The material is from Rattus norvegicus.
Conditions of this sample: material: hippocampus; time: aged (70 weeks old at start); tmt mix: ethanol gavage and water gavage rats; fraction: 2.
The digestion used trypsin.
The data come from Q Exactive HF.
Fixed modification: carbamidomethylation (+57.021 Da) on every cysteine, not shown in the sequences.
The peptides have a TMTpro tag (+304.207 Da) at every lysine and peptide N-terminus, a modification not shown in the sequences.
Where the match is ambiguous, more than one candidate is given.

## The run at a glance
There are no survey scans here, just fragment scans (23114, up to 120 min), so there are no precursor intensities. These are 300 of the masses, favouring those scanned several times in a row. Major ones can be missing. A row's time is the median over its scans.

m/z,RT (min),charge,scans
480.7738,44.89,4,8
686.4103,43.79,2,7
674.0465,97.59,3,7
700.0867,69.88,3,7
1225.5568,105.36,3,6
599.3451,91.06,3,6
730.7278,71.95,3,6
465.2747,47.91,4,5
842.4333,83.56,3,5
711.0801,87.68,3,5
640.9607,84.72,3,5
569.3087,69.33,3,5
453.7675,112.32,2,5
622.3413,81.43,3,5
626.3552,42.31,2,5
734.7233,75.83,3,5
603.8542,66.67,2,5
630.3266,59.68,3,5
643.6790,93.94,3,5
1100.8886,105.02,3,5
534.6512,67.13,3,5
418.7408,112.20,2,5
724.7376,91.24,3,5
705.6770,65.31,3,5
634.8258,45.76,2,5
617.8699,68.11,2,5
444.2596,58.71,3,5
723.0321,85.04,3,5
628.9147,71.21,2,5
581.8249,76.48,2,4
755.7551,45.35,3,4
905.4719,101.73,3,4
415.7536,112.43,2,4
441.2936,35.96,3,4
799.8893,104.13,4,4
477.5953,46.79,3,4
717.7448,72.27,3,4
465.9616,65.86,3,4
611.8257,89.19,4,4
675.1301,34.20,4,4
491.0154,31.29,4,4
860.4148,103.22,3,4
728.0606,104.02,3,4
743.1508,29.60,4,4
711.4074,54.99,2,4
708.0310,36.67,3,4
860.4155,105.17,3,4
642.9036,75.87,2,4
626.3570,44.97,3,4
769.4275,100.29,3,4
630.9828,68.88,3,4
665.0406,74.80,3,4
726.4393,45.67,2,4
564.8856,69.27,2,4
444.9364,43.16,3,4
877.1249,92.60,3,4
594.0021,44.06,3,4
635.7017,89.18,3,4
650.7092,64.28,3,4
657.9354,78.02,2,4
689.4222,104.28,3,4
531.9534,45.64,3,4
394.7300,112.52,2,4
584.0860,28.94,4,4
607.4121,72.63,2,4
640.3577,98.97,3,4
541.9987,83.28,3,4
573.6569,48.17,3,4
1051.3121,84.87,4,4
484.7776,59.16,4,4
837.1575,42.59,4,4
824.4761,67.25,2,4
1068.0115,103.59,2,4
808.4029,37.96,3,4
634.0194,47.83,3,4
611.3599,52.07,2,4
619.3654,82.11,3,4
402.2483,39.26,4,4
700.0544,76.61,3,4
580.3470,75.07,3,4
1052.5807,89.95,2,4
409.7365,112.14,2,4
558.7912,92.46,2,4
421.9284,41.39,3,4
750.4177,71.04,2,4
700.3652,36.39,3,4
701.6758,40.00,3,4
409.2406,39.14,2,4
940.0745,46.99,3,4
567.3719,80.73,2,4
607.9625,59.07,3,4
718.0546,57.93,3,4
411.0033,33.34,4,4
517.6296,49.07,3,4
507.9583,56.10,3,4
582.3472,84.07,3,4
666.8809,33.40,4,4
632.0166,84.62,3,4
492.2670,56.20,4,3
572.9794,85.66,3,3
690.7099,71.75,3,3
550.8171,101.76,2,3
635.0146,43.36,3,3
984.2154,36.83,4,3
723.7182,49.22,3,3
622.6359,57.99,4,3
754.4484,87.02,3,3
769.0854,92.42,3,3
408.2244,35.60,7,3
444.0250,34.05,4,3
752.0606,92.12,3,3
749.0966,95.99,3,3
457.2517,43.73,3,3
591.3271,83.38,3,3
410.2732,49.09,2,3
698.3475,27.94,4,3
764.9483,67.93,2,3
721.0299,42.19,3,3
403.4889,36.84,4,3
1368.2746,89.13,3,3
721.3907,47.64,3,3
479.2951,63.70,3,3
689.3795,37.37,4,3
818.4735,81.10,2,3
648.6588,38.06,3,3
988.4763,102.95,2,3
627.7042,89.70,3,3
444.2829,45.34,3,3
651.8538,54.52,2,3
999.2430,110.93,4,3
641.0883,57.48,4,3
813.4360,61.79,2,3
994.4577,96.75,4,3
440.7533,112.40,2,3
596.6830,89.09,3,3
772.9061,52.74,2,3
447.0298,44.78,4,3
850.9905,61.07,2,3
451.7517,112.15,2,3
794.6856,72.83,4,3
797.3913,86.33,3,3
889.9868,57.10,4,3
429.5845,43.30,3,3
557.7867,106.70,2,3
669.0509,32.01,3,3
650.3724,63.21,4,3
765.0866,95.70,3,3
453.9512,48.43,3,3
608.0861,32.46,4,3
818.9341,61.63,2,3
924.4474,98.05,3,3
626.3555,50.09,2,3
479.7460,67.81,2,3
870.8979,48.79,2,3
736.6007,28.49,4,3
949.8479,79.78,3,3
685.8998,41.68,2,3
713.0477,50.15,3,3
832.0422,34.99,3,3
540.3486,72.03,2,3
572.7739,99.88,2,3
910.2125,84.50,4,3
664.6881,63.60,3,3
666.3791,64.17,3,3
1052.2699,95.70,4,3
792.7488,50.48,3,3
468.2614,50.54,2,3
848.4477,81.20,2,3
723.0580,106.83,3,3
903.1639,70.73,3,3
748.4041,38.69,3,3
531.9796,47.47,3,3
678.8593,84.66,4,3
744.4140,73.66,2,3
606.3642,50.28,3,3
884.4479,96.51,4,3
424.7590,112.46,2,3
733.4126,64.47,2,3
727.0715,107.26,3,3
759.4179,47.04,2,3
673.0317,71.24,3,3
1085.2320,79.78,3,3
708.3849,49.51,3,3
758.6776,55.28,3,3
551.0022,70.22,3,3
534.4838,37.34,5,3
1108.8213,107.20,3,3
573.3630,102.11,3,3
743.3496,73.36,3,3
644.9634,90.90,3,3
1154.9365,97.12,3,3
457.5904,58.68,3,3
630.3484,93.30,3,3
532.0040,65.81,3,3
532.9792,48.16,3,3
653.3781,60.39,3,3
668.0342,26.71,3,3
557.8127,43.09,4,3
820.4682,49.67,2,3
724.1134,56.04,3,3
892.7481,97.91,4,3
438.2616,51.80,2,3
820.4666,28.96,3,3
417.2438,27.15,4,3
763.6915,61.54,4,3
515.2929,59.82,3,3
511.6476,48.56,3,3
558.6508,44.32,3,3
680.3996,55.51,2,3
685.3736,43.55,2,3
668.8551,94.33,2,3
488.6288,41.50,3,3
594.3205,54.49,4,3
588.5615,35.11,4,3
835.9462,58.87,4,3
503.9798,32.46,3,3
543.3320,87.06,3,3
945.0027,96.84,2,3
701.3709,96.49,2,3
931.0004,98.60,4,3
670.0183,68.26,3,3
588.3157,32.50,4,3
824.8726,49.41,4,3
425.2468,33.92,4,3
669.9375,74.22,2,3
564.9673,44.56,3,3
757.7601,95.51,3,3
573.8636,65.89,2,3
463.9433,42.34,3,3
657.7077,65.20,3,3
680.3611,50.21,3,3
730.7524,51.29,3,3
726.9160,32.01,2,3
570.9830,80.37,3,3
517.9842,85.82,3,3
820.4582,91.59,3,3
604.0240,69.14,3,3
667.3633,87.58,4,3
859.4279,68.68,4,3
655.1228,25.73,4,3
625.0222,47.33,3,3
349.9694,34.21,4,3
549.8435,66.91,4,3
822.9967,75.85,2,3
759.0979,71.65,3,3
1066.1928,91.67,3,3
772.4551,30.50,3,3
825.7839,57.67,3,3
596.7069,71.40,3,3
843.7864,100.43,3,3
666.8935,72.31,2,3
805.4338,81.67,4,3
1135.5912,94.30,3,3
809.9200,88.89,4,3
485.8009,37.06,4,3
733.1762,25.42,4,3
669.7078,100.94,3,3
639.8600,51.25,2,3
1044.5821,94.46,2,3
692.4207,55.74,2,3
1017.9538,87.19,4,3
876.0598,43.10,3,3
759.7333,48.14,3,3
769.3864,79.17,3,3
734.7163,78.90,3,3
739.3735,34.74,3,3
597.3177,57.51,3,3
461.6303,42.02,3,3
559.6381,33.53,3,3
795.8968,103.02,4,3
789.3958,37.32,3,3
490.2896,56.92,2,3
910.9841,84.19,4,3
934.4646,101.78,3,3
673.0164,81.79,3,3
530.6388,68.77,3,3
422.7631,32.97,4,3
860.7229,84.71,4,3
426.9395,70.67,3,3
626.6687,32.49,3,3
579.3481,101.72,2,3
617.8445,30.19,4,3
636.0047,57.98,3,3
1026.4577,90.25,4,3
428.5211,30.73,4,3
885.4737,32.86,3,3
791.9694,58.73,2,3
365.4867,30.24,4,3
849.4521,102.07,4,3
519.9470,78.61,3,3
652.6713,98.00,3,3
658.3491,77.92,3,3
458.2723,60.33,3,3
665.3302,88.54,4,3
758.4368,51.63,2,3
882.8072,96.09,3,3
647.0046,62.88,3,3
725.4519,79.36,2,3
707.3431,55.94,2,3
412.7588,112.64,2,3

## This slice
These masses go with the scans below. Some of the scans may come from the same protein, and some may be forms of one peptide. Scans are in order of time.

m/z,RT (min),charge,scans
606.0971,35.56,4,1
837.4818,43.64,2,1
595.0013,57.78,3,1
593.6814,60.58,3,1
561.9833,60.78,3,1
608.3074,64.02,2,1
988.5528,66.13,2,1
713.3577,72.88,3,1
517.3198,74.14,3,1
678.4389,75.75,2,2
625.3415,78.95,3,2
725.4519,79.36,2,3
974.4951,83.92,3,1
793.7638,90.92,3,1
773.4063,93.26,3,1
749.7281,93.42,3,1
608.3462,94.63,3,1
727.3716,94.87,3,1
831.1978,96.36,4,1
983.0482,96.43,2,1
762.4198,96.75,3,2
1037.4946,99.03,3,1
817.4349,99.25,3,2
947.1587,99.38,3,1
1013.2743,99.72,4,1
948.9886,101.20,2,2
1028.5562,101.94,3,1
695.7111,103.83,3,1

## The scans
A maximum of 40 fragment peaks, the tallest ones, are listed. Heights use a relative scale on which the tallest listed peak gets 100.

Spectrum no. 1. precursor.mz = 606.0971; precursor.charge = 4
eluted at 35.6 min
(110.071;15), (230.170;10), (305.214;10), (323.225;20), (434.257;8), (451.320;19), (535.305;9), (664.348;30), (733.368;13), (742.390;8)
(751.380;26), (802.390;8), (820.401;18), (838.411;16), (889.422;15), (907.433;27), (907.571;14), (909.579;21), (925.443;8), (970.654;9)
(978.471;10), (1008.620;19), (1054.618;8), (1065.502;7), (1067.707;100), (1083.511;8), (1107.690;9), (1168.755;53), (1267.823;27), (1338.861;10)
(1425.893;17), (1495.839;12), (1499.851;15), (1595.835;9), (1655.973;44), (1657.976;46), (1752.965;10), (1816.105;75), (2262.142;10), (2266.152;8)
Peak identities: 305.214 -> intact tag, 434.257 -> b1, 451.320 -> y1, 535.305 -> b2, 664.348 -> b3, 733.368 -> b4-H2O, 751.380 -> b4, 820.401 -> b5-H2O, 838.411 -> b5, 907.433 -> b6-H2O, 925.443 -> b6, 970.654 -> y3, 978.471 -> b7-H2O, 1065.502 -> b8-H2O, 1067.707 -> y4, 1083.511 -> b8, 1168.755 -> y5, 1267.823 -> y6, 1338.861 -> y7, 1425.893 -> y8
Top hit: ETESSSASAVTPSKK (99%)
Protein: Ubiquitin carboxyl-terminal hydrolase (Usp14, Q5U2N2)

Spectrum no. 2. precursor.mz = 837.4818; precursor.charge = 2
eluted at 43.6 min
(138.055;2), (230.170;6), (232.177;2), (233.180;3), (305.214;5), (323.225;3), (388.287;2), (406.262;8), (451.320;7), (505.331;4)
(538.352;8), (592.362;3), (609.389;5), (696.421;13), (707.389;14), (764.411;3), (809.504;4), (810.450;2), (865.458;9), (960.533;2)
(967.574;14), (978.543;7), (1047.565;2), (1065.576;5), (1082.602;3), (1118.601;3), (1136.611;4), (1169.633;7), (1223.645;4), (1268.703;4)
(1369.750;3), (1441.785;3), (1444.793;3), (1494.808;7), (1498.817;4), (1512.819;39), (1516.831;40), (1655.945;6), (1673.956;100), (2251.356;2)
Peak identities: 305.214 -> intact tag, 406.262 -> b1, 451.320 -> y1, 505.331 -> b2, 538.352 -> y2, 592.362 -> b3, 609.389 -> y3, 696.421 -> y4, 707.389 -> b4, 764.411 -> b5, 809.504 -> y5, 865.458 -> b6, 960.533 -> b7-H2O, 967.574 -> y7, 978.543 -> b7, 1047.565 -> b8-H2O, 1065.576 -> b8, 1082.602 -> y8, 1118.601 -> b9-H2O, 1136.611 -> b9, 1169.633 -> y9, 1223.645 -> b10, 1268.703 -> y10, 1673.956 -> p
Top hit: TVSDGTISASK (99%)
Protein: Formin-binding protein 1-like (Fnbp1l, Q2HWF0)

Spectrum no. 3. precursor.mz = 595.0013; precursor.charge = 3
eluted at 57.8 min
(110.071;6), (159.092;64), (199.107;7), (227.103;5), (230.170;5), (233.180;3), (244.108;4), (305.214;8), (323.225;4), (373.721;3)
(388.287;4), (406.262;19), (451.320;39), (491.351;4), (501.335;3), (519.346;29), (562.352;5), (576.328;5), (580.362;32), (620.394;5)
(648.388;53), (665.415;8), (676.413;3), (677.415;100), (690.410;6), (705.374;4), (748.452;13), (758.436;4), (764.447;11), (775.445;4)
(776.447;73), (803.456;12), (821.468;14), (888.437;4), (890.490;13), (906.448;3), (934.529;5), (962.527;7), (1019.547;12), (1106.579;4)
Peak identities: 159.092 -> immonium W, 199.107 -> internal-PE-CO, 227.103 -> internal-PE, 244.108 -> internal-WG, 305.214 -> intact tag, 373.721 -> y4-H2O(2+), 406.262 -> b1, 451.320 -> y1, 491.351 -> a2, 501.335 -> b2-H2O, 519.346 -> b2, 562.352 -> y2-H2O, 580.362 -> y2, 620.394 -> a3, 648.388 -> b3, 677.415 -> y3, 748.452 -> a4, 758.436 -> b4-H2O, 764.447 -> y4, 776.447 -> b4, 803.456 -> y5-H2O, 821.468 -> y5, 934.529 -> a5, 962.527 -> b5, 1019.547 -> b6, 1106.579 -> b7
Top hit: TIEQWGSPEK (99%)
Protein: HECT-type E3 ubiquitin transferase (Nedd4l, A0A0G2JUY1)

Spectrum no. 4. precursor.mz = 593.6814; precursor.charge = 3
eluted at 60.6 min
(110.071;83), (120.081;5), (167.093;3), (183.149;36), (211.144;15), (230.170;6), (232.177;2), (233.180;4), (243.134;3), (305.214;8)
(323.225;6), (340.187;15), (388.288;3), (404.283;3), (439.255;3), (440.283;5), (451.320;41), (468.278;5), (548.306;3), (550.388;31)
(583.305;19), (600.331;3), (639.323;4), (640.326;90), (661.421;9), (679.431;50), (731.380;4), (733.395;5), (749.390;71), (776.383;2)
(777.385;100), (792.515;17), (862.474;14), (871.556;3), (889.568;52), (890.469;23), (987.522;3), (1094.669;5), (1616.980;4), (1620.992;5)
Peak identities: 110.071 -> immonium H, 183.149 -> internal-LP-CO, 211.144 -> internal-LP, 243.134 -> internal-IE, 305.214 -> intact tag, 340.187 -> internal-PIE, 439.255 -> internal-PIEV, 440.283 -> a1, 451.320 -> y1, 468.278 -> b1, 550.388 -> y2, 583.305 -> b2, 640.326 -> b3, 661.421 -> y3-H2O, 679.431 -> y3, 749.390 -> a4, 777.385 -> b4, 792.515 -> y4, 862.474 -> a5, 871.556 -> y5-H2O, 889.568 -> y5, 890.469 -> b5, 987.522 -> b6
Top hit: YDGHLPIEVK (99%)
Protein: Nicotinamide phosphoribosyltransferase (Nampt, Q80Z29)

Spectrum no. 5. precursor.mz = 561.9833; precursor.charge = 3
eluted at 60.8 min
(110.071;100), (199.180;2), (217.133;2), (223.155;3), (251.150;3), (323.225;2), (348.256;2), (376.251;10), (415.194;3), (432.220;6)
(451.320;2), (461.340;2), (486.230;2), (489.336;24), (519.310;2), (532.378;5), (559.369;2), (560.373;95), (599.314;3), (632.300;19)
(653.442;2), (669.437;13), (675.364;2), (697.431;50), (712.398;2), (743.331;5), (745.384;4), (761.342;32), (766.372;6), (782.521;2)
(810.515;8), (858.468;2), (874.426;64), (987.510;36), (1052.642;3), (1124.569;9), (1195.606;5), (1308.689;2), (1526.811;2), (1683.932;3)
Peak identities: 110.071 -> immonium H, 223.155 -> internal-HL-CO, 251.150 -> internal-HL, 348.256 -> a1, 376.251 -> b1, 415.194 -> y3-NH3, 432.220 -> y3, 461.340 -> a2, 486.230 -> internal-EAER, 489.336 -> b2, 532.378 -> a3, 560.373 -> b3, 632.300 -> y5, 669.437 -> a4, 697.431 -> b4, 743.331 -> y6-H2O, 761.342 -> y6, 782.521 -> a5, 810.515 -> b5, 874.426 -> y7, 987.510 -> y8, 1052.642 -> b7, 1124.569 -> y9, 1195.606 -> y10, 1308.689 -> y11, 1683.932 -> p
Top hit: ALAHLLEAERQE (99%)
Protein: ProSAAS (Pcsk1n, Q9QXU9)

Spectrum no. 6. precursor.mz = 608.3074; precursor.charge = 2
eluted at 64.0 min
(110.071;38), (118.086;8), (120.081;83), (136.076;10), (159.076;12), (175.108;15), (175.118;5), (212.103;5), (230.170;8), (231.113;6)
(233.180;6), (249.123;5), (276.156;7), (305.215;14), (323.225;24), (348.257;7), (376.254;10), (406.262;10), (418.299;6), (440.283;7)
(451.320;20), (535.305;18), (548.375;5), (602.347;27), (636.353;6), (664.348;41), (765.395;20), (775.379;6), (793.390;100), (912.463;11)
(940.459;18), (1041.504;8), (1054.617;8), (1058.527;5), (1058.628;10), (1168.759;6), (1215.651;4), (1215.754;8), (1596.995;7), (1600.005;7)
Peak identities: 118.086 -> y1, 120.081 -> immonium F, 159.076 -> internal-TG, 175.108 -> y2, 231.113 -> internal-FT-H2O, 249.123 -> internal-FT, 276.156 -> y3, 305.215 -> intact tag, 406.262 -> b1, 535.305 -> b2, 636.353 -> a3, 664.348 -> b3, 765.395 -> a4, 775.379 -> b4-H2O, 793.390 -> b4, 912.463 -> a5, 940.459 -> b5, 1041.504 -> b6
Top hit: TEEEFTGV (99%)
Protein: Swi5-dependent recombination DNA repair protein 1 homolog (Sfr1, Q6TXG9)

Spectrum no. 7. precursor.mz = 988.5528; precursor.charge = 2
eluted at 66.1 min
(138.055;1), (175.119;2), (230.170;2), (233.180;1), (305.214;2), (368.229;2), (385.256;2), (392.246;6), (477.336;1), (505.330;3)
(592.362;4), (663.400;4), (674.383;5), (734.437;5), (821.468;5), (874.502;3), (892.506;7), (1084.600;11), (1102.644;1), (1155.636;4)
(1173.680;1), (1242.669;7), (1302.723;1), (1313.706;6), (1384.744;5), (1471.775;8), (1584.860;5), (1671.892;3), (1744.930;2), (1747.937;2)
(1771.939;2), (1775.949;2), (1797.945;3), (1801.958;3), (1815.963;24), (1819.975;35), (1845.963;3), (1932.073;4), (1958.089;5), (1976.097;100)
Peak identities: 175.119 -> y1, 305.214 -> intact tag, 368.229 -> y3-NH3, 385.256 -> y3, 392.246 -> b1, 477.336 -> a2, 505.330 -> b2, 592.362 -> b3, 663.400 -> b4, 674.383 -> y6, 734.437 -> b5, 821.468 -> b6, 874.502 -> b7-H2O, 892.506 -> b7, 1084.600 -> y10, 1102.644 -> b9, 1155.636 -> y11, 1173.680 -> b10, 1242.669 -> y12, 1302.723 -> b11, 1313.706 -> y13, 1384.744 -> y14, 1471.775 -> y15, 1584.860 -> y16, 1976.097 -> p
Top hit: SLSAASAPLAETSTPLR (99%)
Protein: ProSAAS (Pcsk1n, Q9QXU9)

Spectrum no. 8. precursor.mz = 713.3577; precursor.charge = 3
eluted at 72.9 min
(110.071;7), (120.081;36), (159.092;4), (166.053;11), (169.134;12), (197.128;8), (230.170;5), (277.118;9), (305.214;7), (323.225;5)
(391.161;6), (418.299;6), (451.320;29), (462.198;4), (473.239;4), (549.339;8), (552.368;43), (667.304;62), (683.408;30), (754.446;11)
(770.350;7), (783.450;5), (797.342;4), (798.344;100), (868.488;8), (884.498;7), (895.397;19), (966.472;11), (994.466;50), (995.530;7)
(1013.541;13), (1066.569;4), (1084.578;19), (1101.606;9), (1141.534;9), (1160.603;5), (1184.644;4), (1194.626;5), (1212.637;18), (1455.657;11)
Peak identities: 120.081 -> immonium F, 169.134 -> internal-PV-CO, 197.128 -> internal-PV, 277.118 -> internal-FE, 305.214 -> intact tag, 391.161 -> internal-FEN, 451.320 -> y1, 462.198 -> internal-FENA, 473.239 -> internal-PVFE, 552.368 -> y2, 667.304 -> b3, 683.408 -> y3, 754.446 -> y4, 770.350 -> a4, 798.344 -> b4, 868.488 -> y5, 895.397 -> b5, 966.472 -> a6, 994.466 -> b6, 1141.534 -> b7, 1455.657 -> b10
Top hit: SCDMPVFENAMTK (99%)
Protein: Complement factor H (Cfh, Q91YB6)

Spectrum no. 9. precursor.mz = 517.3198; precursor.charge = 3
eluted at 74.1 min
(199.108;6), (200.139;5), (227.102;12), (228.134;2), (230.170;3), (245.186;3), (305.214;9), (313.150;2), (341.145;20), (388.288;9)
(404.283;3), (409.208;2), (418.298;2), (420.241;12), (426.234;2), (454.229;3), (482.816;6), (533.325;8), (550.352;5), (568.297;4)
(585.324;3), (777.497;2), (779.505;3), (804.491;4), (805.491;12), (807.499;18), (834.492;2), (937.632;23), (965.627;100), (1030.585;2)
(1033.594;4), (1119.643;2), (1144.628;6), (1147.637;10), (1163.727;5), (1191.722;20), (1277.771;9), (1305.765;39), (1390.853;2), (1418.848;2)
Peak identities: 199.108 -> internal-PE-CO, 200.139 -> internal-NL-CO, 227.102 -> internal-PE, 228.134 -> internal-NL, 245.186 -> y2, 305.214 -> intact tag, 341.145 -> internal-PEN, 420.241 -> b1, 454.229 -> internal-PENL, 533.325 -> b2, 568.297 -> y5-NH3, 585.324 -> y5, 937.632 -> a3, 965.627 -> b3, 1163.727 -> a5, 1191.722 -> b5, 1277.771 -> a6, 1305.765 -> b6, 1390.853 -> a7, 1418.848 -> b7
Top hit: DLKPENLL (70%); or DIKPENLL (15%); or DIKPENIL (5%); or DLKPENIL (5%)
The sequence fits with Ile and with Leu.
Protein: Calcium/calmodulin-dependent protein kinase type II subunit alpha (Camk2a, P11275) (or a close relative)

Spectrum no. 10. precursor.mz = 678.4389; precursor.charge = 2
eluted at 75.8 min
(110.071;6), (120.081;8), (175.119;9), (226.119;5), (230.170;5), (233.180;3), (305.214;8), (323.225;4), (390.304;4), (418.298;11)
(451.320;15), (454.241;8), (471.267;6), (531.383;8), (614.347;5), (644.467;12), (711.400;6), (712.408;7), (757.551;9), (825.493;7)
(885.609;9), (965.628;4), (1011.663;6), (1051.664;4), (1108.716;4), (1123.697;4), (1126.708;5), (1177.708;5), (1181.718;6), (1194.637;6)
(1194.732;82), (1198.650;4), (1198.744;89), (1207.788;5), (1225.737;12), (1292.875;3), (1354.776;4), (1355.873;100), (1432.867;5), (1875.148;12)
Peak identities: 175.119 -> y1, 305.214 -> intact tag, 390.304 -> a1, 418.298 -> b1, 454.241 -> y4-NH3, 471.267 -> y4, 531.383 -> b2, 644.467 -> b3, 712.408 -> y6, 757.551 -> b4, 825.493 -> y7, 885.609 -> b5, 965.628 -> b6-NH3, 1355.873 -> p
Top hit: LLLLQPQAR (99%)
Protein: Semaphorin 4B (Sema4b, F1LSV0)

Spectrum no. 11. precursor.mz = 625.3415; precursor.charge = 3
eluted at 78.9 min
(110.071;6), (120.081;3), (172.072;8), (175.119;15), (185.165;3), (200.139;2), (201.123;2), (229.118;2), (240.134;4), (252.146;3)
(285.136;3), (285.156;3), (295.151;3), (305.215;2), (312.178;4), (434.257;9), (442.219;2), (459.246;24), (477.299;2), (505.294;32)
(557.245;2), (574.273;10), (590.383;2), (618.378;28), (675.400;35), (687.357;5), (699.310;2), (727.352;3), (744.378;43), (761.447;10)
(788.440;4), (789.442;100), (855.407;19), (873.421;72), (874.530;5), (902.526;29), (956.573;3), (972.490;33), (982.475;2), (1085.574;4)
Peak identities: 110.071 -> immonium H, 120.081 -> immonium F, 172.072 -> internal-GN, 175.119 -> y1, 201.123 -> internal-VE-CO, 229.118 -> internal-VE, 285.136 -> internal-FH, 285.156 -> internal-LGN, 295.151 -> y2-NH3, 305.215 -> intact tag, 312.178 -> y2, 434.257 -> b1, 442.219 -> y3-NH3, 459.246 -> y3, 477.299 -> a2, 505.294 -> b2, 557.245 -> y4-NH3, 574.273 -> y4, 590.383 -> a3, 618.378 -> b3, 675.400 -> b4, 687.357 -> y5, 727.352 -> y6-NH3, 744.378 -> y6, 761.447 -> a5, 789.442 -> b5, 855.407 -> y7-H2O, 873.421 -> y7, 874.530 -> a6, 902.526 -> b6, 972.490 -> y8, 1085.574 -> y9
Top hit: EALGNLVEGLDFHR (99%)
Protein: Calcium/calmodulin-dependent protein kinase type II subunit alpha (Camk2a, P11275)

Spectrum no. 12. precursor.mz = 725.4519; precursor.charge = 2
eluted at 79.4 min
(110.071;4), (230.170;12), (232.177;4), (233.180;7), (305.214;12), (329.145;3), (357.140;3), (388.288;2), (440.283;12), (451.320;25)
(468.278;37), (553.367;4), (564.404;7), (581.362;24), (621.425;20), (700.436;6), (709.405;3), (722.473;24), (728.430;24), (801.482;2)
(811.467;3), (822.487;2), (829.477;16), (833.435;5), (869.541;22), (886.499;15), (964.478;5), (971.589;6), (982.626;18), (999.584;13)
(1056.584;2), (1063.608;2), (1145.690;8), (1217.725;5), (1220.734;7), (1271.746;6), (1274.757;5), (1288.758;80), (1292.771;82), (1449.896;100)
Peak identities: 305.214 -> intact tag, 440.283 -> a1, 451.320 -> y1, 468.278 -> b1, 553.367 -> a2, 564.404 -> y2, 581.362 -> b2, 621.425 -> y3, 700.436 -> a3, 722.473 -> y4, 728.430 -> b3, 801.482 -> a4, 811.467 -> b4-H2O, 829.477 -> b4, 869.541 -> y5, 886.499 -> b5, 971.589 -> a6, 982.626 -> y6, 999.584 -> b6, 1449.896 -> p
Top hit: YLFTGLK (99%)
Protein: Ubiquitin carboxyl-terminal hydrolase (Usp14, Q5U2N2)

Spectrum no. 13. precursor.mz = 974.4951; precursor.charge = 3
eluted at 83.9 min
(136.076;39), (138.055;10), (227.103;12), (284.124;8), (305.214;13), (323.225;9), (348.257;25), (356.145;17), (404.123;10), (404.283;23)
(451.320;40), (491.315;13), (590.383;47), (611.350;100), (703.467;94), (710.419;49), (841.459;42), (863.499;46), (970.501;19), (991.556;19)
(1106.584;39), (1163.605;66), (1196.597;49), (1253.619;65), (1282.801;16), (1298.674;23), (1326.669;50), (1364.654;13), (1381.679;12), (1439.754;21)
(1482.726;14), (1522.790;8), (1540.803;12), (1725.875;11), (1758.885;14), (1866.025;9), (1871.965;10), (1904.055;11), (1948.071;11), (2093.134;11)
Peak identities: 136.076 -> immonium Y, 227.103 -> internal-PE, 284.124 -> internal-GPE, 305.214 -> intact tag, 356.145 -> internal-PEE, 404.123 -> internal-CQD, 404.283 -> b1, 451.320 -> y1, 491.315 -> b2, 590.383 -> b3, 611.350 -> y2, 703.467 -> b4, 710.419 -> y3, 841.459 -> y4, 863.499 -> b5, 970.501 -> y5, 991.556 -> b6, 1106.584 -> b7, 1163.605 -> b8, 1196.597 -> y7, 1253.619 -> y8, 1298.674 -> a9, 1326.669 -> b9, 1364.654 -> y9-NH3, 1381.679 -> y9, 1439.754 -> b10, 1482.726 -> y10, 1522.790 -> b11-H2O, 1540.803 -> b11, 1725.875 -> b13, 1758.885 -> y12
Top hit: VSVLCQDGYLTQGPEEMVCK (99%)
Protein: Complement factor H (Cfh, Q91YB6)

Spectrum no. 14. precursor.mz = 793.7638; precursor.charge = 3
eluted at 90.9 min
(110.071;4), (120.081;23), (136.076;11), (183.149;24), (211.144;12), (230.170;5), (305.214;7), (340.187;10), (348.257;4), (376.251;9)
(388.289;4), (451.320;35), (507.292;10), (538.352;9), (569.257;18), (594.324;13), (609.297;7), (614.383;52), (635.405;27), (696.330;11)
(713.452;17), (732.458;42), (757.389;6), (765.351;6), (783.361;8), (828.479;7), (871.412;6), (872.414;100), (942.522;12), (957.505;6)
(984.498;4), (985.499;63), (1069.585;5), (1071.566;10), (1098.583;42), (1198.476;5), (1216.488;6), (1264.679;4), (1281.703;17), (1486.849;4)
Peak identities: 136.076 -> immonium Y, 183.149 -> internal-LP-CO, 211.144 -> internal-LP, 305.214 -> intact tag, 340.187 -> internal-PIE, 348.257 -> a1, 376.251 -> b1, 451.320 -> y1, 507.292 -> b2, 569.257 -> internal-PIEND, 594.324 -> b3, 614.383 -> y2, 713.452 -> y3, 757.389 -> b4, 828.479 -> y4, 872.414 -> b5, 942.522 -> y5, 957.505 -> a6, 985.499 -> b6, 1071.566 -> y6, 1098.583 -> b7, 1264.679 -> y8-NH3, 1281.703 -> y8
Top hit: AMSYDLLPIENDVYK (99%)
Protein: Syntaxin-binding protein 1 (Stxbp1, P61765)

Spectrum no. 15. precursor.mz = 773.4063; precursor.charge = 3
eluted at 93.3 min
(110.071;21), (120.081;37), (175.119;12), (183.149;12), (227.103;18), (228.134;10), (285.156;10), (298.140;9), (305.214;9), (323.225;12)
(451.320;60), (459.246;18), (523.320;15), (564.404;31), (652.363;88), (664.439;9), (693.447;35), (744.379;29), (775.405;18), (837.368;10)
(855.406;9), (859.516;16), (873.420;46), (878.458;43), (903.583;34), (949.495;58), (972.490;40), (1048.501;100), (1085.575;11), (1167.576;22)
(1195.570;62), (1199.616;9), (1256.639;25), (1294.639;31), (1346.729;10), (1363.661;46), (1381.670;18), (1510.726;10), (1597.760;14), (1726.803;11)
Compared with scan 11, this peptide measures about 444.19 Da heavier. Shared peaks include that scan's y1, y3, y6, y7, y8 and y9. Shifted by that mass: that scan's b1 to 878.458 (b5 here), b2 to 949.495 (b6 here), b6 to 1346.729 (b10 here).
Peak identities: 110.071 -> immonium H, 120.081 -> immonium F, 175.119 -> y1, 227.103 -> internal-EP, 228.134 -> internal-NL, 285.156 -> internal-LGN, 298.140 -> internal-PEA, 305.214 -> intact tag, 459.246 -> y3, 523.320 -> b2, 652.363 -> b3, 744.379 -> y6, 855.406 -> y7-H2O, 873.420 -> y7, 878.458 -> b5, 949.495 -> b6, 972.490 -> y8, 1085.575 -> y9, 1199.616 -> y10, 1256.639 -> y11, 1346.729 -> b10
Top hit: AFEPEALGNLVEGLDFHR (99%)
Protein: Calcium/calmodulin-dependent protein kinase type II subunit alpha (Camk2a, P11275)

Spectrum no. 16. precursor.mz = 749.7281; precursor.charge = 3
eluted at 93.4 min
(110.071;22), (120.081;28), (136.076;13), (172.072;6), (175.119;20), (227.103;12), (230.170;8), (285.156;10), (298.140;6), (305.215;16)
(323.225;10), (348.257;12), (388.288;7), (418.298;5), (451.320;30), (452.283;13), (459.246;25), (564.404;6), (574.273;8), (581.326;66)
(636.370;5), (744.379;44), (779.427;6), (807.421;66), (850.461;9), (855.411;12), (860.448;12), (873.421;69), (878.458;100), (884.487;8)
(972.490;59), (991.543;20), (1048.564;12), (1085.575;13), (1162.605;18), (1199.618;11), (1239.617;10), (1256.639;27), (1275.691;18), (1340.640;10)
Relative to scan 15, this peptide measures about 71.03 Da lighter. The peaks in common include that scan's y1, y3, y6, y7, y8, y9, y10 and y11. Moved by the same mass: scan 15's b2 to 452.283 (b1 here), b3 to 581.326 (b2 here), b5 to 807.421 (b4 here), b6 to 878.458 (b5 here), b10 to 1275.691 (b9 here).
Peak identities: 110.071 -> immonium H, 120.081 -> immonium F, 172.072 -> internal-GN, 175.119 -> y1, 227.103 -> internal-EP, 285.156 -> internal-LGN, 298.140 -> internal-PEA, 305.215 -> intact tag, 452.283 -> b1, 459.246 -> y3, 574.273 -> y4, 581.326 -> b2, 744.379 -> y6, 779.427 -> a4, 807.421 -> b4, 850.461 -> a5, 855.411 -> y7-H2O, 860.448 -> b5-H2O, 873.421 -> y7, 878.458 -> b5, 972.490 -> y8, 991.543 -> b6, 1048.564 -> b7, 1085.575 -> y9, 1162.605 -> b8, 1199.618 -> y10, 1239.617 -> y11-NH3, 1256.639 -> y11, 1275.691 -> b9
Top hit: FEPEALGNLVEGLDFHR (99%)
Protein: Calcium/calmodulin-dependent protein kinase type II subunit alpha (Camk2a, P11275)

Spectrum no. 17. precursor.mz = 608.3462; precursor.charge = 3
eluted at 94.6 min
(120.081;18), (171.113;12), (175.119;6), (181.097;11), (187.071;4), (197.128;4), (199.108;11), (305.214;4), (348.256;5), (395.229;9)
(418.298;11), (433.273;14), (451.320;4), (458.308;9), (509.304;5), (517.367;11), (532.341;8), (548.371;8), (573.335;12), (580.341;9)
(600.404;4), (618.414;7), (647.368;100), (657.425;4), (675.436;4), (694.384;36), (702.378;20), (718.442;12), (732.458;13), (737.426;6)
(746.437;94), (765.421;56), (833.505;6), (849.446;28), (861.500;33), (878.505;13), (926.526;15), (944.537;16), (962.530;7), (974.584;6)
Peak identities: 120.081 -> immonium F, 175.119 -> y1, 305.214 -> intact tag, 418.298 -> b1, 458.308 -> y4, 517.367 -> b2, 573.335 -> y5, 600.404 -> b3-H2O, 618.414 -> b3, 657.425 -> b4-H2O, 675.436 -> b4, 702.378 -> y6, 732.458 -> b5, 833.505 -> a6, 849.446 -> y7, 861.500 -> b6, 962.530 -> y8, 974.584 -> b7
Top hit: LVTGGELFEDIVAR (99%)
Protein: Calcium/calmodulin-dependent protein kinase type II subunit alpha (Camk2a, P11275) (or a close relative)

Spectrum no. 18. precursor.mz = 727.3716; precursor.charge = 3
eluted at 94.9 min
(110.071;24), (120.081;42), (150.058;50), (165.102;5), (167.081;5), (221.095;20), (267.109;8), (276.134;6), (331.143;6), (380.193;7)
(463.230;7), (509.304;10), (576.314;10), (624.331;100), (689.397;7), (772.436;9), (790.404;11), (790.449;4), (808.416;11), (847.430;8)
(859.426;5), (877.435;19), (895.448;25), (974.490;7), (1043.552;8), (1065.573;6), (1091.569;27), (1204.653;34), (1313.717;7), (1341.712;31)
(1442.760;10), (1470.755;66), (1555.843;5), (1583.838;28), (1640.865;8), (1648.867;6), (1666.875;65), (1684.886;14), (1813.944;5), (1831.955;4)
Peak identities: 110.071 -> immonium H, 120.081 -> immonium F, 150.058 -> y1, 221.095 -> y2, 267.109 -> internal-HE, 276.134 -> internal-FQ, 331.143 -> y3-H2O, 380.193 -> internal-LHE, 509.304 -> b2, 576.314 -> internal-PVLHE, 624.331 -> b3, 689.397 -> internal-PVLHEL, 790.404 -> b5-H2O, 808.416 -> b5, 877.435 -> b6-H2O, 895.448 -> b6, 974.490 -> b7-H2O, 1091.569 -> b8, 1204.653 -> b9, 1313.717 -> a10, 1341.712 -> b10, 1442.760 -> a11, 1470.755 -> b11, 1555.843 -> a12, 1583.838 -> b12, 1666.875 -> b13-H2O, 1684.886 -> b13, 1813.944 -> b14-H2O, 1831.955 -> b14
Top hit: GFDPSSPVLHELTFQAM (99%)
Protein: Syntaxin-binding protein 1 (Stxbp1, P61765)

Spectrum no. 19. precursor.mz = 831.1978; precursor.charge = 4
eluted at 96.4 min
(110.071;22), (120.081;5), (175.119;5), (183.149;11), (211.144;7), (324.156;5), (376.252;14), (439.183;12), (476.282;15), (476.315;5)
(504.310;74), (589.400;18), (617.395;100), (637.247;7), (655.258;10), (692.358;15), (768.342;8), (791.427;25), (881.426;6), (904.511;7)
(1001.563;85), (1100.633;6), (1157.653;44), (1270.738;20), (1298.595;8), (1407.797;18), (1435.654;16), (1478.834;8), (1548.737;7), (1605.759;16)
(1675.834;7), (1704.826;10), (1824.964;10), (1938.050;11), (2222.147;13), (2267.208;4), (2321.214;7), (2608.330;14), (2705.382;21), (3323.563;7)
Peak identities: 110.071 -> immonium H, 175.119 -> y1, 183.149 -> internal-IP-CO, 211.144 -> internal-IP, 324.156 -> internal-PPE, 376.252 -> b1, 439.183 -> internal-PPED, 476.282 -> y4, 476.315 -> a2, 504.310 -> b2, 589.400 -> a3, 617.395 -> b3, 655.258 -> internal-PPEDSE, 692.358 -> y6, 791.427 -> y7, 904.511 -> y8, 1001.563 -> y9, 1100.633 -> y10, 1157.653 -> y11, 1270.738 -> y12, 1407.797 -> y13, 1478.834 -> y14, 1824.964 -> y17, 1938.050 -> y18, 2222.147 -> b18, 2267.208 -> y21, 2321.214 -> b19, 2608.330 -> y24, 2705.382 -> y25
Top hit: AQIPPEDSEIITNMAHLGVPIVTDSTLR (99%)
Protein: Syntaxin-binding protein 1 (Stxbp1, P61765)

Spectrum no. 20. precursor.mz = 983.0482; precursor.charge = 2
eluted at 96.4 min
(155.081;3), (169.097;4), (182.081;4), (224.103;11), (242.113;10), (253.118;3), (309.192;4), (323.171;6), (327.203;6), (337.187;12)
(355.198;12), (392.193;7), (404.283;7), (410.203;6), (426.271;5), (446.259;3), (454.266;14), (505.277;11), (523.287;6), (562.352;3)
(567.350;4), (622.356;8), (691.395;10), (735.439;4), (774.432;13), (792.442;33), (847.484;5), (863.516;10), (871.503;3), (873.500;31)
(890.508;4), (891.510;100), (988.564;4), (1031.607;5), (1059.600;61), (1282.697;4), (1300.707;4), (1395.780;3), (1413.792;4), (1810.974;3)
Peak identities: 155.081 -> internal-PG, 169.097 -> internal-PA, 182.081 -> y1, 224.103 -> internal-PGS-H2O, 242.113 -> internal-PGS, 253.118 -> y2, 323.171 -> internal-PAPG, 355.198 -> internal-PGSL, 404.283 -> b1, 410.203 -> internal-PAPGS, 454.266 -> internal-PGSLV, 523.287 -> internal-PAPGSL, 562.352 -> b3, 567.350 -> internal-PGSLVI, 691.395 -> b4, 774.432 -> b5-H2O, 792.442 -> b5, 863.516 -> a6, 873.500 -> b6-H2O, 891.510 -> b6, 988.564 -> b7, 1031.607 -> a8, 1059.600 -> b8, 1282.697 -> b11-H2O, 1300.707 -> b11, 1395.780 -> b12-H2O, 1413.792 -> b12
Top hit: VGTETVPAPGSLVISAY (99%)
Protein: Phosphoribosylformylglycinamidine synthase (Pfas, D4AB17)

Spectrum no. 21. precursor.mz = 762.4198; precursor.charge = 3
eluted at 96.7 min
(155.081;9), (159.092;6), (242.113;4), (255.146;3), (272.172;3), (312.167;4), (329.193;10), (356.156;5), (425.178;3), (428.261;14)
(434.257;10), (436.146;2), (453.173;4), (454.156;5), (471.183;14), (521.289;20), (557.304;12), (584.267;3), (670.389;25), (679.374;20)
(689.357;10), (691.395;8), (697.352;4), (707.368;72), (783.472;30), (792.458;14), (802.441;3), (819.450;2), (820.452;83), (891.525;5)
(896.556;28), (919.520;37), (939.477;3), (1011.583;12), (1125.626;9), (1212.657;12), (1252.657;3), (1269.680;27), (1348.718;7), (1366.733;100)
Peak identities: 155.081 -> internal-PG, 159.092 -> immonium W, 242.113 -> internal-PGS, 255.146 -> y2-NH3, 272.172 -> y2, 312.167 -> y3-NH3, 329.193 -> y3, 356.156 -> internal-PGSN, 428.261 -> y4, 434.257 -> b1, 471.183 -> internal-PGSND, 521.289 -> b2, 557.304 -> y5, 584.267 -> internal-PGSNDL, 670.389 -> y6, 679.374 -> a3, 689.357 -> b3-H2O, 707.368 -> b3, 783.472 -> y7, 792.458 -> a4, 802.441 -> b4-H2O, 820.452 -> b4, 891.525 -> a5, 896.556 -> y8, 919.520 -> b5, 1011.583 -> y9, 1125.626 -> y10, 1212.657 -> y11, 1252.657 -> y12-NH3, 1269.680 -> y12, 1348.718 -> y13-H2O, 1366.733 -> y13
Top hit: ESWLVPGSNDLLLEVGPR (99%)
Protein: Phosphoribosylformylglycinamidine synthase (Pfas, D4AB17)

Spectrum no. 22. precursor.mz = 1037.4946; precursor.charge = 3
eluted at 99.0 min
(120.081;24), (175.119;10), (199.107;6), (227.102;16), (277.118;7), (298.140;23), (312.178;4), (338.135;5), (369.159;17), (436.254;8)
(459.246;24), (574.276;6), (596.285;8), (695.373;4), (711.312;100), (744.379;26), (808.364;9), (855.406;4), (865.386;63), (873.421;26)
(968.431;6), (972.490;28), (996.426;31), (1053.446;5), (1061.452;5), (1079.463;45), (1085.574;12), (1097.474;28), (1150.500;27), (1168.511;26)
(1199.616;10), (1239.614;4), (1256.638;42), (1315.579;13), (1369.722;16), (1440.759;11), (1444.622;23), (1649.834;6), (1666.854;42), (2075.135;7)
Against scan 15, the neutral mass is about 792.26 Da heavier. Recurring here: that scan's y1, y3, y6, y7, y8, y9, y10 and y11. Moved by the same mass: that scan's b2 to 1315.579 (b9 here), b3 to 1444.622 (b10 here).
Peak identities: 120.081 -> immonium F, 175.119 -> y1, 199.107 -> internal-EP-CO, 227.102 -> internal-EP, 277.118 -> internal-FE, 298.140 -> internal-PEA, 312.178 -> y2, 436.254 -> b1, 459.246 -> y3, 574.276 -> y4, 596.285 -> b2, 711.312 -> b3, 744.379 -> y6, 808.364 -> b4, 855.406 -> y7-H2O, 865.386 -> b5, 873.421 -> y7, 968.431 -> a6, 972.490 -> y8, 996.426 -> b6, 1079.463 -> b7-H2O, 1085.574 -> y9, 1097.474 -> b7, 1150.500 -> b8-H2O, 1168.511 -> b8, 1199.616 -> y10, 1239.614 -> y11-NH3, 1256.638 -> y11, 1315.579 -> b9, 1369.722 -> y12, 1440.759 -> y13, 1444.622 -> b10, 1649.834 -> y15-NH3, 1666.854 -> y15
Top hit: MCDPGMTAFEPEALGNLVEGLDFHR (99%)
Protein: Calcium/calmodulin-dependent protein kinase type II subunit alpha (Camk2a, P11275)

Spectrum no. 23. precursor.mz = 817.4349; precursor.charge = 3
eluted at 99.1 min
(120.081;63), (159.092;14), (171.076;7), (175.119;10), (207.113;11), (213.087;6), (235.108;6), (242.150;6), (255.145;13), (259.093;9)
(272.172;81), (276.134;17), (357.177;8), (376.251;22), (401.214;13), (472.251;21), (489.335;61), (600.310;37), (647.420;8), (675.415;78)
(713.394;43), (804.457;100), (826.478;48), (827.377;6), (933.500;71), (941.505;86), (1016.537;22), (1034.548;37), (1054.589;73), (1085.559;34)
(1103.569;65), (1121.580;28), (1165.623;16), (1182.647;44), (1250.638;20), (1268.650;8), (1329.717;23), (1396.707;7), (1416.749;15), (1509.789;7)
Peak identities: 120.081 -> immonium F, 159.092 -> immonium W, 175.119 -> y1, 207.113 -> internal-SF-CO, 235.108 -> internal-SF, 242.150 -> internal-QL, 255.145 -> y2-NH3, 259.093 -> internal-EE, 272.172 -> y2, 276.134 -> internal-FQ, 357.177 -> internal-QLD, 376.251 -> b1, 401.214 -> y3, 472.251 -> y4, 489.335 -> b2, 600.310 -> y5, 647.420 -> a3, 675.415 -> b3, 713.394 -> y6, 804.457 -> b4, 826.478 -> y7, 933.500 -> b5, 941.505 -> y8, 1016.537 -> b6-H2O, 1034.548 -> b6, 1054.589 -> y9, 1103.569 -> b7-H2O, 1121.580 -> b7, 1165.623 -> y10-NH3, 1182.647 -> y10, 1250.638 -> b8-H2O, 1268.650 -> b8, 1329.717 -> y11, 1396.707 -> b9, 1416.749 -> y12, 1509.789 -> b10
Top hit: ALWEETSFQLDLLQAEPR (99%)
Protein: Phosphoribosylformylglycinamidine synthase (Pfas, D4AB17)

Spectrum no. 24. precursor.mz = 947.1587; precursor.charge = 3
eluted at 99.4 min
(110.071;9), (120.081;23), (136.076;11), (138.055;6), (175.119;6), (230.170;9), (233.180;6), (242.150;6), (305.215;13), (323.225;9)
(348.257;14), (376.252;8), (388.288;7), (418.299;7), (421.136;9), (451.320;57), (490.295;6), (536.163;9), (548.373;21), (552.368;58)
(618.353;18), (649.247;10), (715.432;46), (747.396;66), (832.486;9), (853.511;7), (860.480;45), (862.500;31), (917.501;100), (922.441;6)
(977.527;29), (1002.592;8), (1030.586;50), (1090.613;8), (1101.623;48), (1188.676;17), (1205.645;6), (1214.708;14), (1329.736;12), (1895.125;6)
Peak identities: 120.081 -> immonium F, 136.076 -> immonium Y, 242.150 -> internal-GLA, 305.215 -> intact tag, 348.257 -> a1, 376.252 -> b1, 421.136 -> internal-DSW(diox), 451.320 -> y1, 490.295 -> b2, 536.163 -> internal-DSW(diox)D, 552.368 -> y2, 618.353 -> b3, 715.432 -> y3, 747.396 -> b4, 832.486 -> a5, 860.480 -> b5, 862.500 -> y4, 917.501 -> b6, 977.527 -> y5, 1002.592 -> a7, 1030.586 -> b7, 1090.613 -> y6, 1101.623 -> b8, 1205.645 -> y7, 1214.708 -> b9, 1329.736 -> b10
Top hit: ANQELGLALDSW(diox)DLDFYTK (85%)
Protein: Phosphoribosylformylglycinamidine synthase (Pfas, D4AB17)

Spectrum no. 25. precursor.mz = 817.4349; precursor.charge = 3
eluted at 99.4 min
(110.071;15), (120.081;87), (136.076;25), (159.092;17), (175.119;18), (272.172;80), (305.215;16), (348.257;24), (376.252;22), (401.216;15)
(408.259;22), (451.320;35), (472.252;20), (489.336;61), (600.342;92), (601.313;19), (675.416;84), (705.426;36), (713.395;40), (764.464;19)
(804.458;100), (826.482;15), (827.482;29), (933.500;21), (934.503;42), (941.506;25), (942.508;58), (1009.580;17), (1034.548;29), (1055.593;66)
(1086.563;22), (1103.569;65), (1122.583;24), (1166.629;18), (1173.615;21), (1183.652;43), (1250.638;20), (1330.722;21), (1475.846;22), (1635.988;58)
Same precursor as scan 23 and at about the same time. Shared peaks include scan 23's b6, y1, y2, y3, y4, y6, y7 and y8.
Peak identities: 120.081 -> immonium F, 159.092 -> immonium W, 175.119 -> y1, 272.172 -> y2, 305.215 -> intact tag, 348.257 -> a1, 376.252 -> b1, 401.216 -> y3, 472.252 -> y4, 489.336 -> b2, 675.416 -> b3, 713.395 -> y6, 804.458 -> b4, 826.482 -> y7, 933.500 -> b5, 941.506 -> y8, 1034.548 -> b6, 1103.569 -> b7-H2O, 1250.638 -> b8-H2O
Top hit: ALWEETSFQLDLLQAEPR (99%)
Protein: Phosphoribosylformylglycinamidine synthase (Pfas, D4AB17)

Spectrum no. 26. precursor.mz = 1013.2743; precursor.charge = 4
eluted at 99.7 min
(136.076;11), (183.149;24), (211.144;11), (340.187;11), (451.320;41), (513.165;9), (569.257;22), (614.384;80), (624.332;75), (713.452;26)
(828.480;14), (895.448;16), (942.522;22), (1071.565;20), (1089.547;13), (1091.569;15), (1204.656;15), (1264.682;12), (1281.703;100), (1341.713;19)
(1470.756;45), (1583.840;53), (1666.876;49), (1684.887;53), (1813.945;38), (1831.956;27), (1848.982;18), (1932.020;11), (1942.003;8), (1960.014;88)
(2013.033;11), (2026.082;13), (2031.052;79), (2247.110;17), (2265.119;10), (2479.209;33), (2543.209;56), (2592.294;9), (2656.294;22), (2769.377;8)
Against scan 14, this peptide measures about 1670.80 Da heavier. The peaks in common include that scan's y1, y2, y3, y4, y5, y6 and y8. Shifted by that mass: that scan's b3 to 2265.119 (b18 here), b5 to 2543.209 (b20 here), b6 to 2656.294 (b21 here), b7 to 2769.377 (b22 here).
Peak identities: 136.076 -> immonium Y, 183.149 -> internal-LP-CO, 211.144 -> internal-LP, 340.187 -> internal-PIE, 451.320 -> y1, 513.165 -> internal-M(ox)SYD, 569.257 -> internal-PIEND, 614.384 -> y2, 624.332 -> b3, 713.452 -> y3, 828.480 -> y4, 895.448 -> b6, 942.522 -> y5, 1071.565 -> y6, 1089.547 -> b17(2+), 1091.569 -> b8, 1204.656 -> b9, 1264.682 -> y8-NH3, 1281.703 -> y8, 1341.713 -> b10, 1470.756 -> b11, 1583.840 -> b12, 1666.876 -> b13-H2O, 1684.887 -> b13, 1813.945 -> b14-H2O, 1831.956 -> b14, 1932.020 -> a15, 1942.003 -> b15-H2O, 1960.014 -> b15, 2013.033 -> b16-H2O, 2031.052 -> b16, 2247.110 -> b18-H2O, 2265.119 -> b18, 2479.209 -> b20-CH4SO, 2543.209 -> b20, 2592.294 -> b21-CH4SO, 2656.294 -> b21, 2769.377 -> b22
Top hit: GFDPSSPVLHELTFQAM(ox)SYDLLPIENDVYK (99%)
Protein: Syntaxin-binding protein 1 (Stxbp1, P61765)

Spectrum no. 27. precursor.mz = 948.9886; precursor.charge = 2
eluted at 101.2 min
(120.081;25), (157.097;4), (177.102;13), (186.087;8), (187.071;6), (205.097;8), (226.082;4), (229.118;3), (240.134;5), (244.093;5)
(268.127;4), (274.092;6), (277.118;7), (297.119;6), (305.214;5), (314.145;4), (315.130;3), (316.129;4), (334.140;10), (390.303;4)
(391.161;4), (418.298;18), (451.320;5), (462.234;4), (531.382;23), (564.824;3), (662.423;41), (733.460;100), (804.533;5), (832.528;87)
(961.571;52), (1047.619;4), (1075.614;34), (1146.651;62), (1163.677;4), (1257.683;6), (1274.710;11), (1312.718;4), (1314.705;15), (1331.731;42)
Peak identities: 120.081 -> immonium F, 157.097 -> internal-GV, 177.102 -> internal-GF-CO, 186.087 -> internal-NA, 187.071 -> internal-EG, 205.097 -> internal-GF, 226.082 -> internal-EN-H2O, 229.118 -> internal-VE, 244.093 -> internal-EN, 277.118 -> internal-FE, 297.119 -> internal-ENA-H2O, 305.214 -> intact tag, 314.145 -> internal-NAQ, 315.130 -> internal-ENA, 316.129 -> internal-GFE-H2O, 334.140 -> internal-GFE, 390.303 -> a1, 391.161 -> internal-GFEG, 418.298 -> b1, 531.382 -> b2, 662.423 -> b3, 733.460 -> b4, 804.533 -> a5, 832.528 -> b5, 961.571 -> b6, 1047.619 -> a7, 1075.614 -> b7, 1146.651 -> b8, 1257.683 -> b9-NH3, 1274.710 -> b9, 1314.705 -> b10-NH3, 1331.731 -> b10
Top hit: LLMAVENAQGFEGVD (99%)
Protein: HECT-type E3 ubiquitin transferase (Nedd4l, A0A0G2JUY1)

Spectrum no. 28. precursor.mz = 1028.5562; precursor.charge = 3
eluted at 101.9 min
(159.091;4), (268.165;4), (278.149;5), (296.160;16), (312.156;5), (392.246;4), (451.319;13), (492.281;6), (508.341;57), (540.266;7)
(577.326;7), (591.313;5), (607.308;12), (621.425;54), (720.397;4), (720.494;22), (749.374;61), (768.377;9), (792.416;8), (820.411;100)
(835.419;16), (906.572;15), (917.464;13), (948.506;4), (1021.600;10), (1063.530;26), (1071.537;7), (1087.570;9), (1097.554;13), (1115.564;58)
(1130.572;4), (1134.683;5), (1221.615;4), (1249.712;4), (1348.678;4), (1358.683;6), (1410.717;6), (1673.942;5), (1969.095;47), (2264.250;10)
Peak identities: 159.091 -> immonium W, 278.149 -> internal-PPT-H2O, 296.160 -> internal-PPT, 312.156 -> internal-PVD, 392.246 -> b1, 451.319 -> y1, 492.281 -> internal-PPTPV, 508.341 -> y2, 540.266 -> internal-PVDLD, 577.326 -> b3, 591.313 -> internal-PPTPPT, 607.308 -> internal-PPTPVD, 621.425 -> y3, 720.494 -> y4, 749.374 -> b5, 792.416 -> a6, 820.411 -> b6, 906.572 -> y5, 917.464 -> b7, 1021.600 -> y6, 1087.570 -> a9, 1097.554 -> b9-H2O, 1115.564 -> b9, 1134.683 -> y7, 1249.712 -> y8, 1410.717 -> b12, 1673.942 -> y12, 1969.095 -> y15, 2264.250 -> y18
Top hit: SGQGDAPPTPPTPVDLDLDWVLGK (99%)
Protein: Phosphoribosylformylglycinamidine synthase (Pfas, D4AB17)

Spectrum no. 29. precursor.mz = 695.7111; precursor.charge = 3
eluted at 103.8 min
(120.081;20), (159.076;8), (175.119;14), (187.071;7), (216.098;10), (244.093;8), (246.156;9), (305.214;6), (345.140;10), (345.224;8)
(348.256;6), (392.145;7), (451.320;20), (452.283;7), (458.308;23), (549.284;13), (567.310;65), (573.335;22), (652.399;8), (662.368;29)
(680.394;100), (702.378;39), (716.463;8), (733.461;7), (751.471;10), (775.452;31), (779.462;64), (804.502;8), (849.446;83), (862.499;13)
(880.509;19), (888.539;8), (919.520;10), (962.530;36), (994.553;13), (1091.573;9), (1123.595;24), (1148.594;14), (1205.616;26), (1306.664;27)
Against scan 17, the neutral mass is about 262.09 Da heavier. Recurring here: scan 17's y1, y4, y5, y6, y7 and y8. Moved by the same mass: that scan's b1 to 680.394 (b3 here), b2 to 779.462 (b4 here), b3 to 880.509 (b5 here), b5 to 994.553 (b7 here), b6 to 1123.595 (b8 here).
Peak identities: 120.081 -> immonium F, 159.076 -> internal-TG, 175.119 -> y1, 187.071 -> internal-GE, 216.098 -> internal-TGG, 244.093 -> internal-GGE, 246.156 -> y2, 305.214 -> intact tag, 345.140 -> internal-TGGE, 345.224 -> y3, 392.145 -> internal-FED, 452.283 -> b1, 458.308 -> y4, 567.310 -> b2, 573.335 -> y5, 652.399 -> a3, 680.394 -> b3, 702.378 -> y6, 751.471 -> a4, 779.462 -> b4, 849.446 -> y7, 862.499 -> b5-H2O, 880.509 -> b5, 919.520 -> b6-H2O, 962.530 -> y8, 994.553 -> b7, 1091.573 -> y9, 1123.595 -> b8, 1148.594 -> y10, 1205.616 -> y11, 1306.664 -> y12
Top hit: FDLVTGGELFEDIVAR (99%)
Protein: Calcium/calmodulin-dependent protein kinase type II subunit alpha (Camk2a, P11275) (or a close relative)

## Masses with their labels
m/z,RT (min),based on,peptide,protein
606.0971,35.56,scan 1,ETESSSASAVTPSKK,Usp14
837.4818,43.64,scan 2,TVSDGTISASK,Fnbp1l
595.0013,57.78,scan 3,TIEQWGSPEK,Nedd4l
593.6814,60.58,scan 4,YDGHLPIEVK,Nampt
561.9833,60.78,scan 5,ALAHLLEAERQE,Pcsk1n
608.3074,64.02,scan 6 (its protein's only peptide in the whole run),TEEEFTGV,Sfr1 (rests on one peptide)
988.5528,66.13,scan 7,SLSAASAPLAETSTPLR,Pcsk1n
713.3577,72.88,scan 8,SCDMPVFENAMTK,Cfh
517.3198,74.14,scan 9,DLKPENLL (I or L uncertain),Camk2a (or a close relative)
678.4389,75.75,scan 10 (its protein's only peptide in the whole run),LLLLQPQAR,Sema4b (rests on one peptide)
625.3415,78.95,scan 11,EALGNLVEGLDFHR,Camk2a
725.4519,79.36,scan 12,YLFTGLK,Usp14
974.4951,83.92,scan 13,VSVLCQDGYLTQGPEEMVCK,Cfh
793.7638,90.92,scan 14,AMSYDLLPIENDVYK,Stxbp1
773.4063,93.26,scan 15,AFEPEALGNLVEGLDFHR,Camk2a
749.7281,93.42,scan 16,FEPEALGNLVEGLDFHR,Camk2a
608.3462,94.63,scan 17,LVTGGELFEDIVAR,Camk2a (or a close relative)
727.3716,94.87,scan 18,GFDPSSPVLHELTFQAM,Stxbp1
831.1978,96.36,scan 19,AQIPPEDSEIITNMAHLGVPIVTDSTLR,Stxbp1
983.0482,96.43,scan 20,VGTETVPAPGSLVISAY,Pfas
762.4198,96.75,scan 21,ESWLVPGSNDLLLEVGPR,Pfas
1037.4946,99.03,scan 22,MCDPGMTAFEPEALGNLVEGLDFHR,Camk2a
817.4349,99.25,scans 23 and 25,ALWEETSFQLDLLQAEPR,Pfas
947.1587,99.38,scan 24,ANQELGLALDSW(diox)DLDFYTK,Pfas
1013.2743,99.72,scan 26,GFDPSSPVLHELTFQAM(ox)SYDLLPIENDVYK,Stxbp1
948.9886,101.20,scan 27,LLMAVENAQGFEGVD,Nedd4l
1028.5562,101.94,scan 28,SGQGDAPPTPPTPVDLDLDWVLGK,Pfas
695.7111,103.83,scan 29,FDLVTGGELFEDIVAR,Camk2a (or a close relative)

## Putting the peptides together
- Scans 1 and 12: 2 peptides of Ubiquitin carboxyl-terminal hydrolase (Usp14, Q5U2N2). These scans cover residues 225-239 and 285-291 of its 493 residues.
- Scans 3 and 27: 2 peptides of HECT-type E3 ubiquitin transferase (Nedd4l, A0A0G2JUY1). These scans cover residues 1172-1181 and 1207-1221 of its 1221 residues.
- Scans 5 and 7: 2 peptides of ProSAAS (Pcsk1n, Q9QXU9). These scans cover residues 42-58 and 78-89 of its 260 residues.
- Scans 8 and 13: 2 peptides of Complement factor H (Cfh, Q91YB6). These scans cover residues 508-520 and 834-853 of its 1236 residues.
- Scans 9, 11, 15, 16, 17, 22 and 29: 7 peptides of Calcium/calmodulin-dependent protein kinase type II subunit alpha (Camk2a, P11275). These scans cover residues 89-104, 135-142 and 372-396 of its 478 residues. 3 of the peptides could also come from a close relative.
- Scans 14, 18, 19 and 26: 4 peptides of Syntaxin-binding protein 1 (Stxbp1, P61765). These scans cover residues 236-265 and 430-457 of its 594 residues.
- Scans 20, 21, 23, 24, 25 and 28: 5 peptides of Phosphoribosylformylglycinamidine synthase (Pfas, D4AB17). These scans cover residues 76-93, 187-205, 611-634, 811-827 and 1008-1025 of its 1337 residues.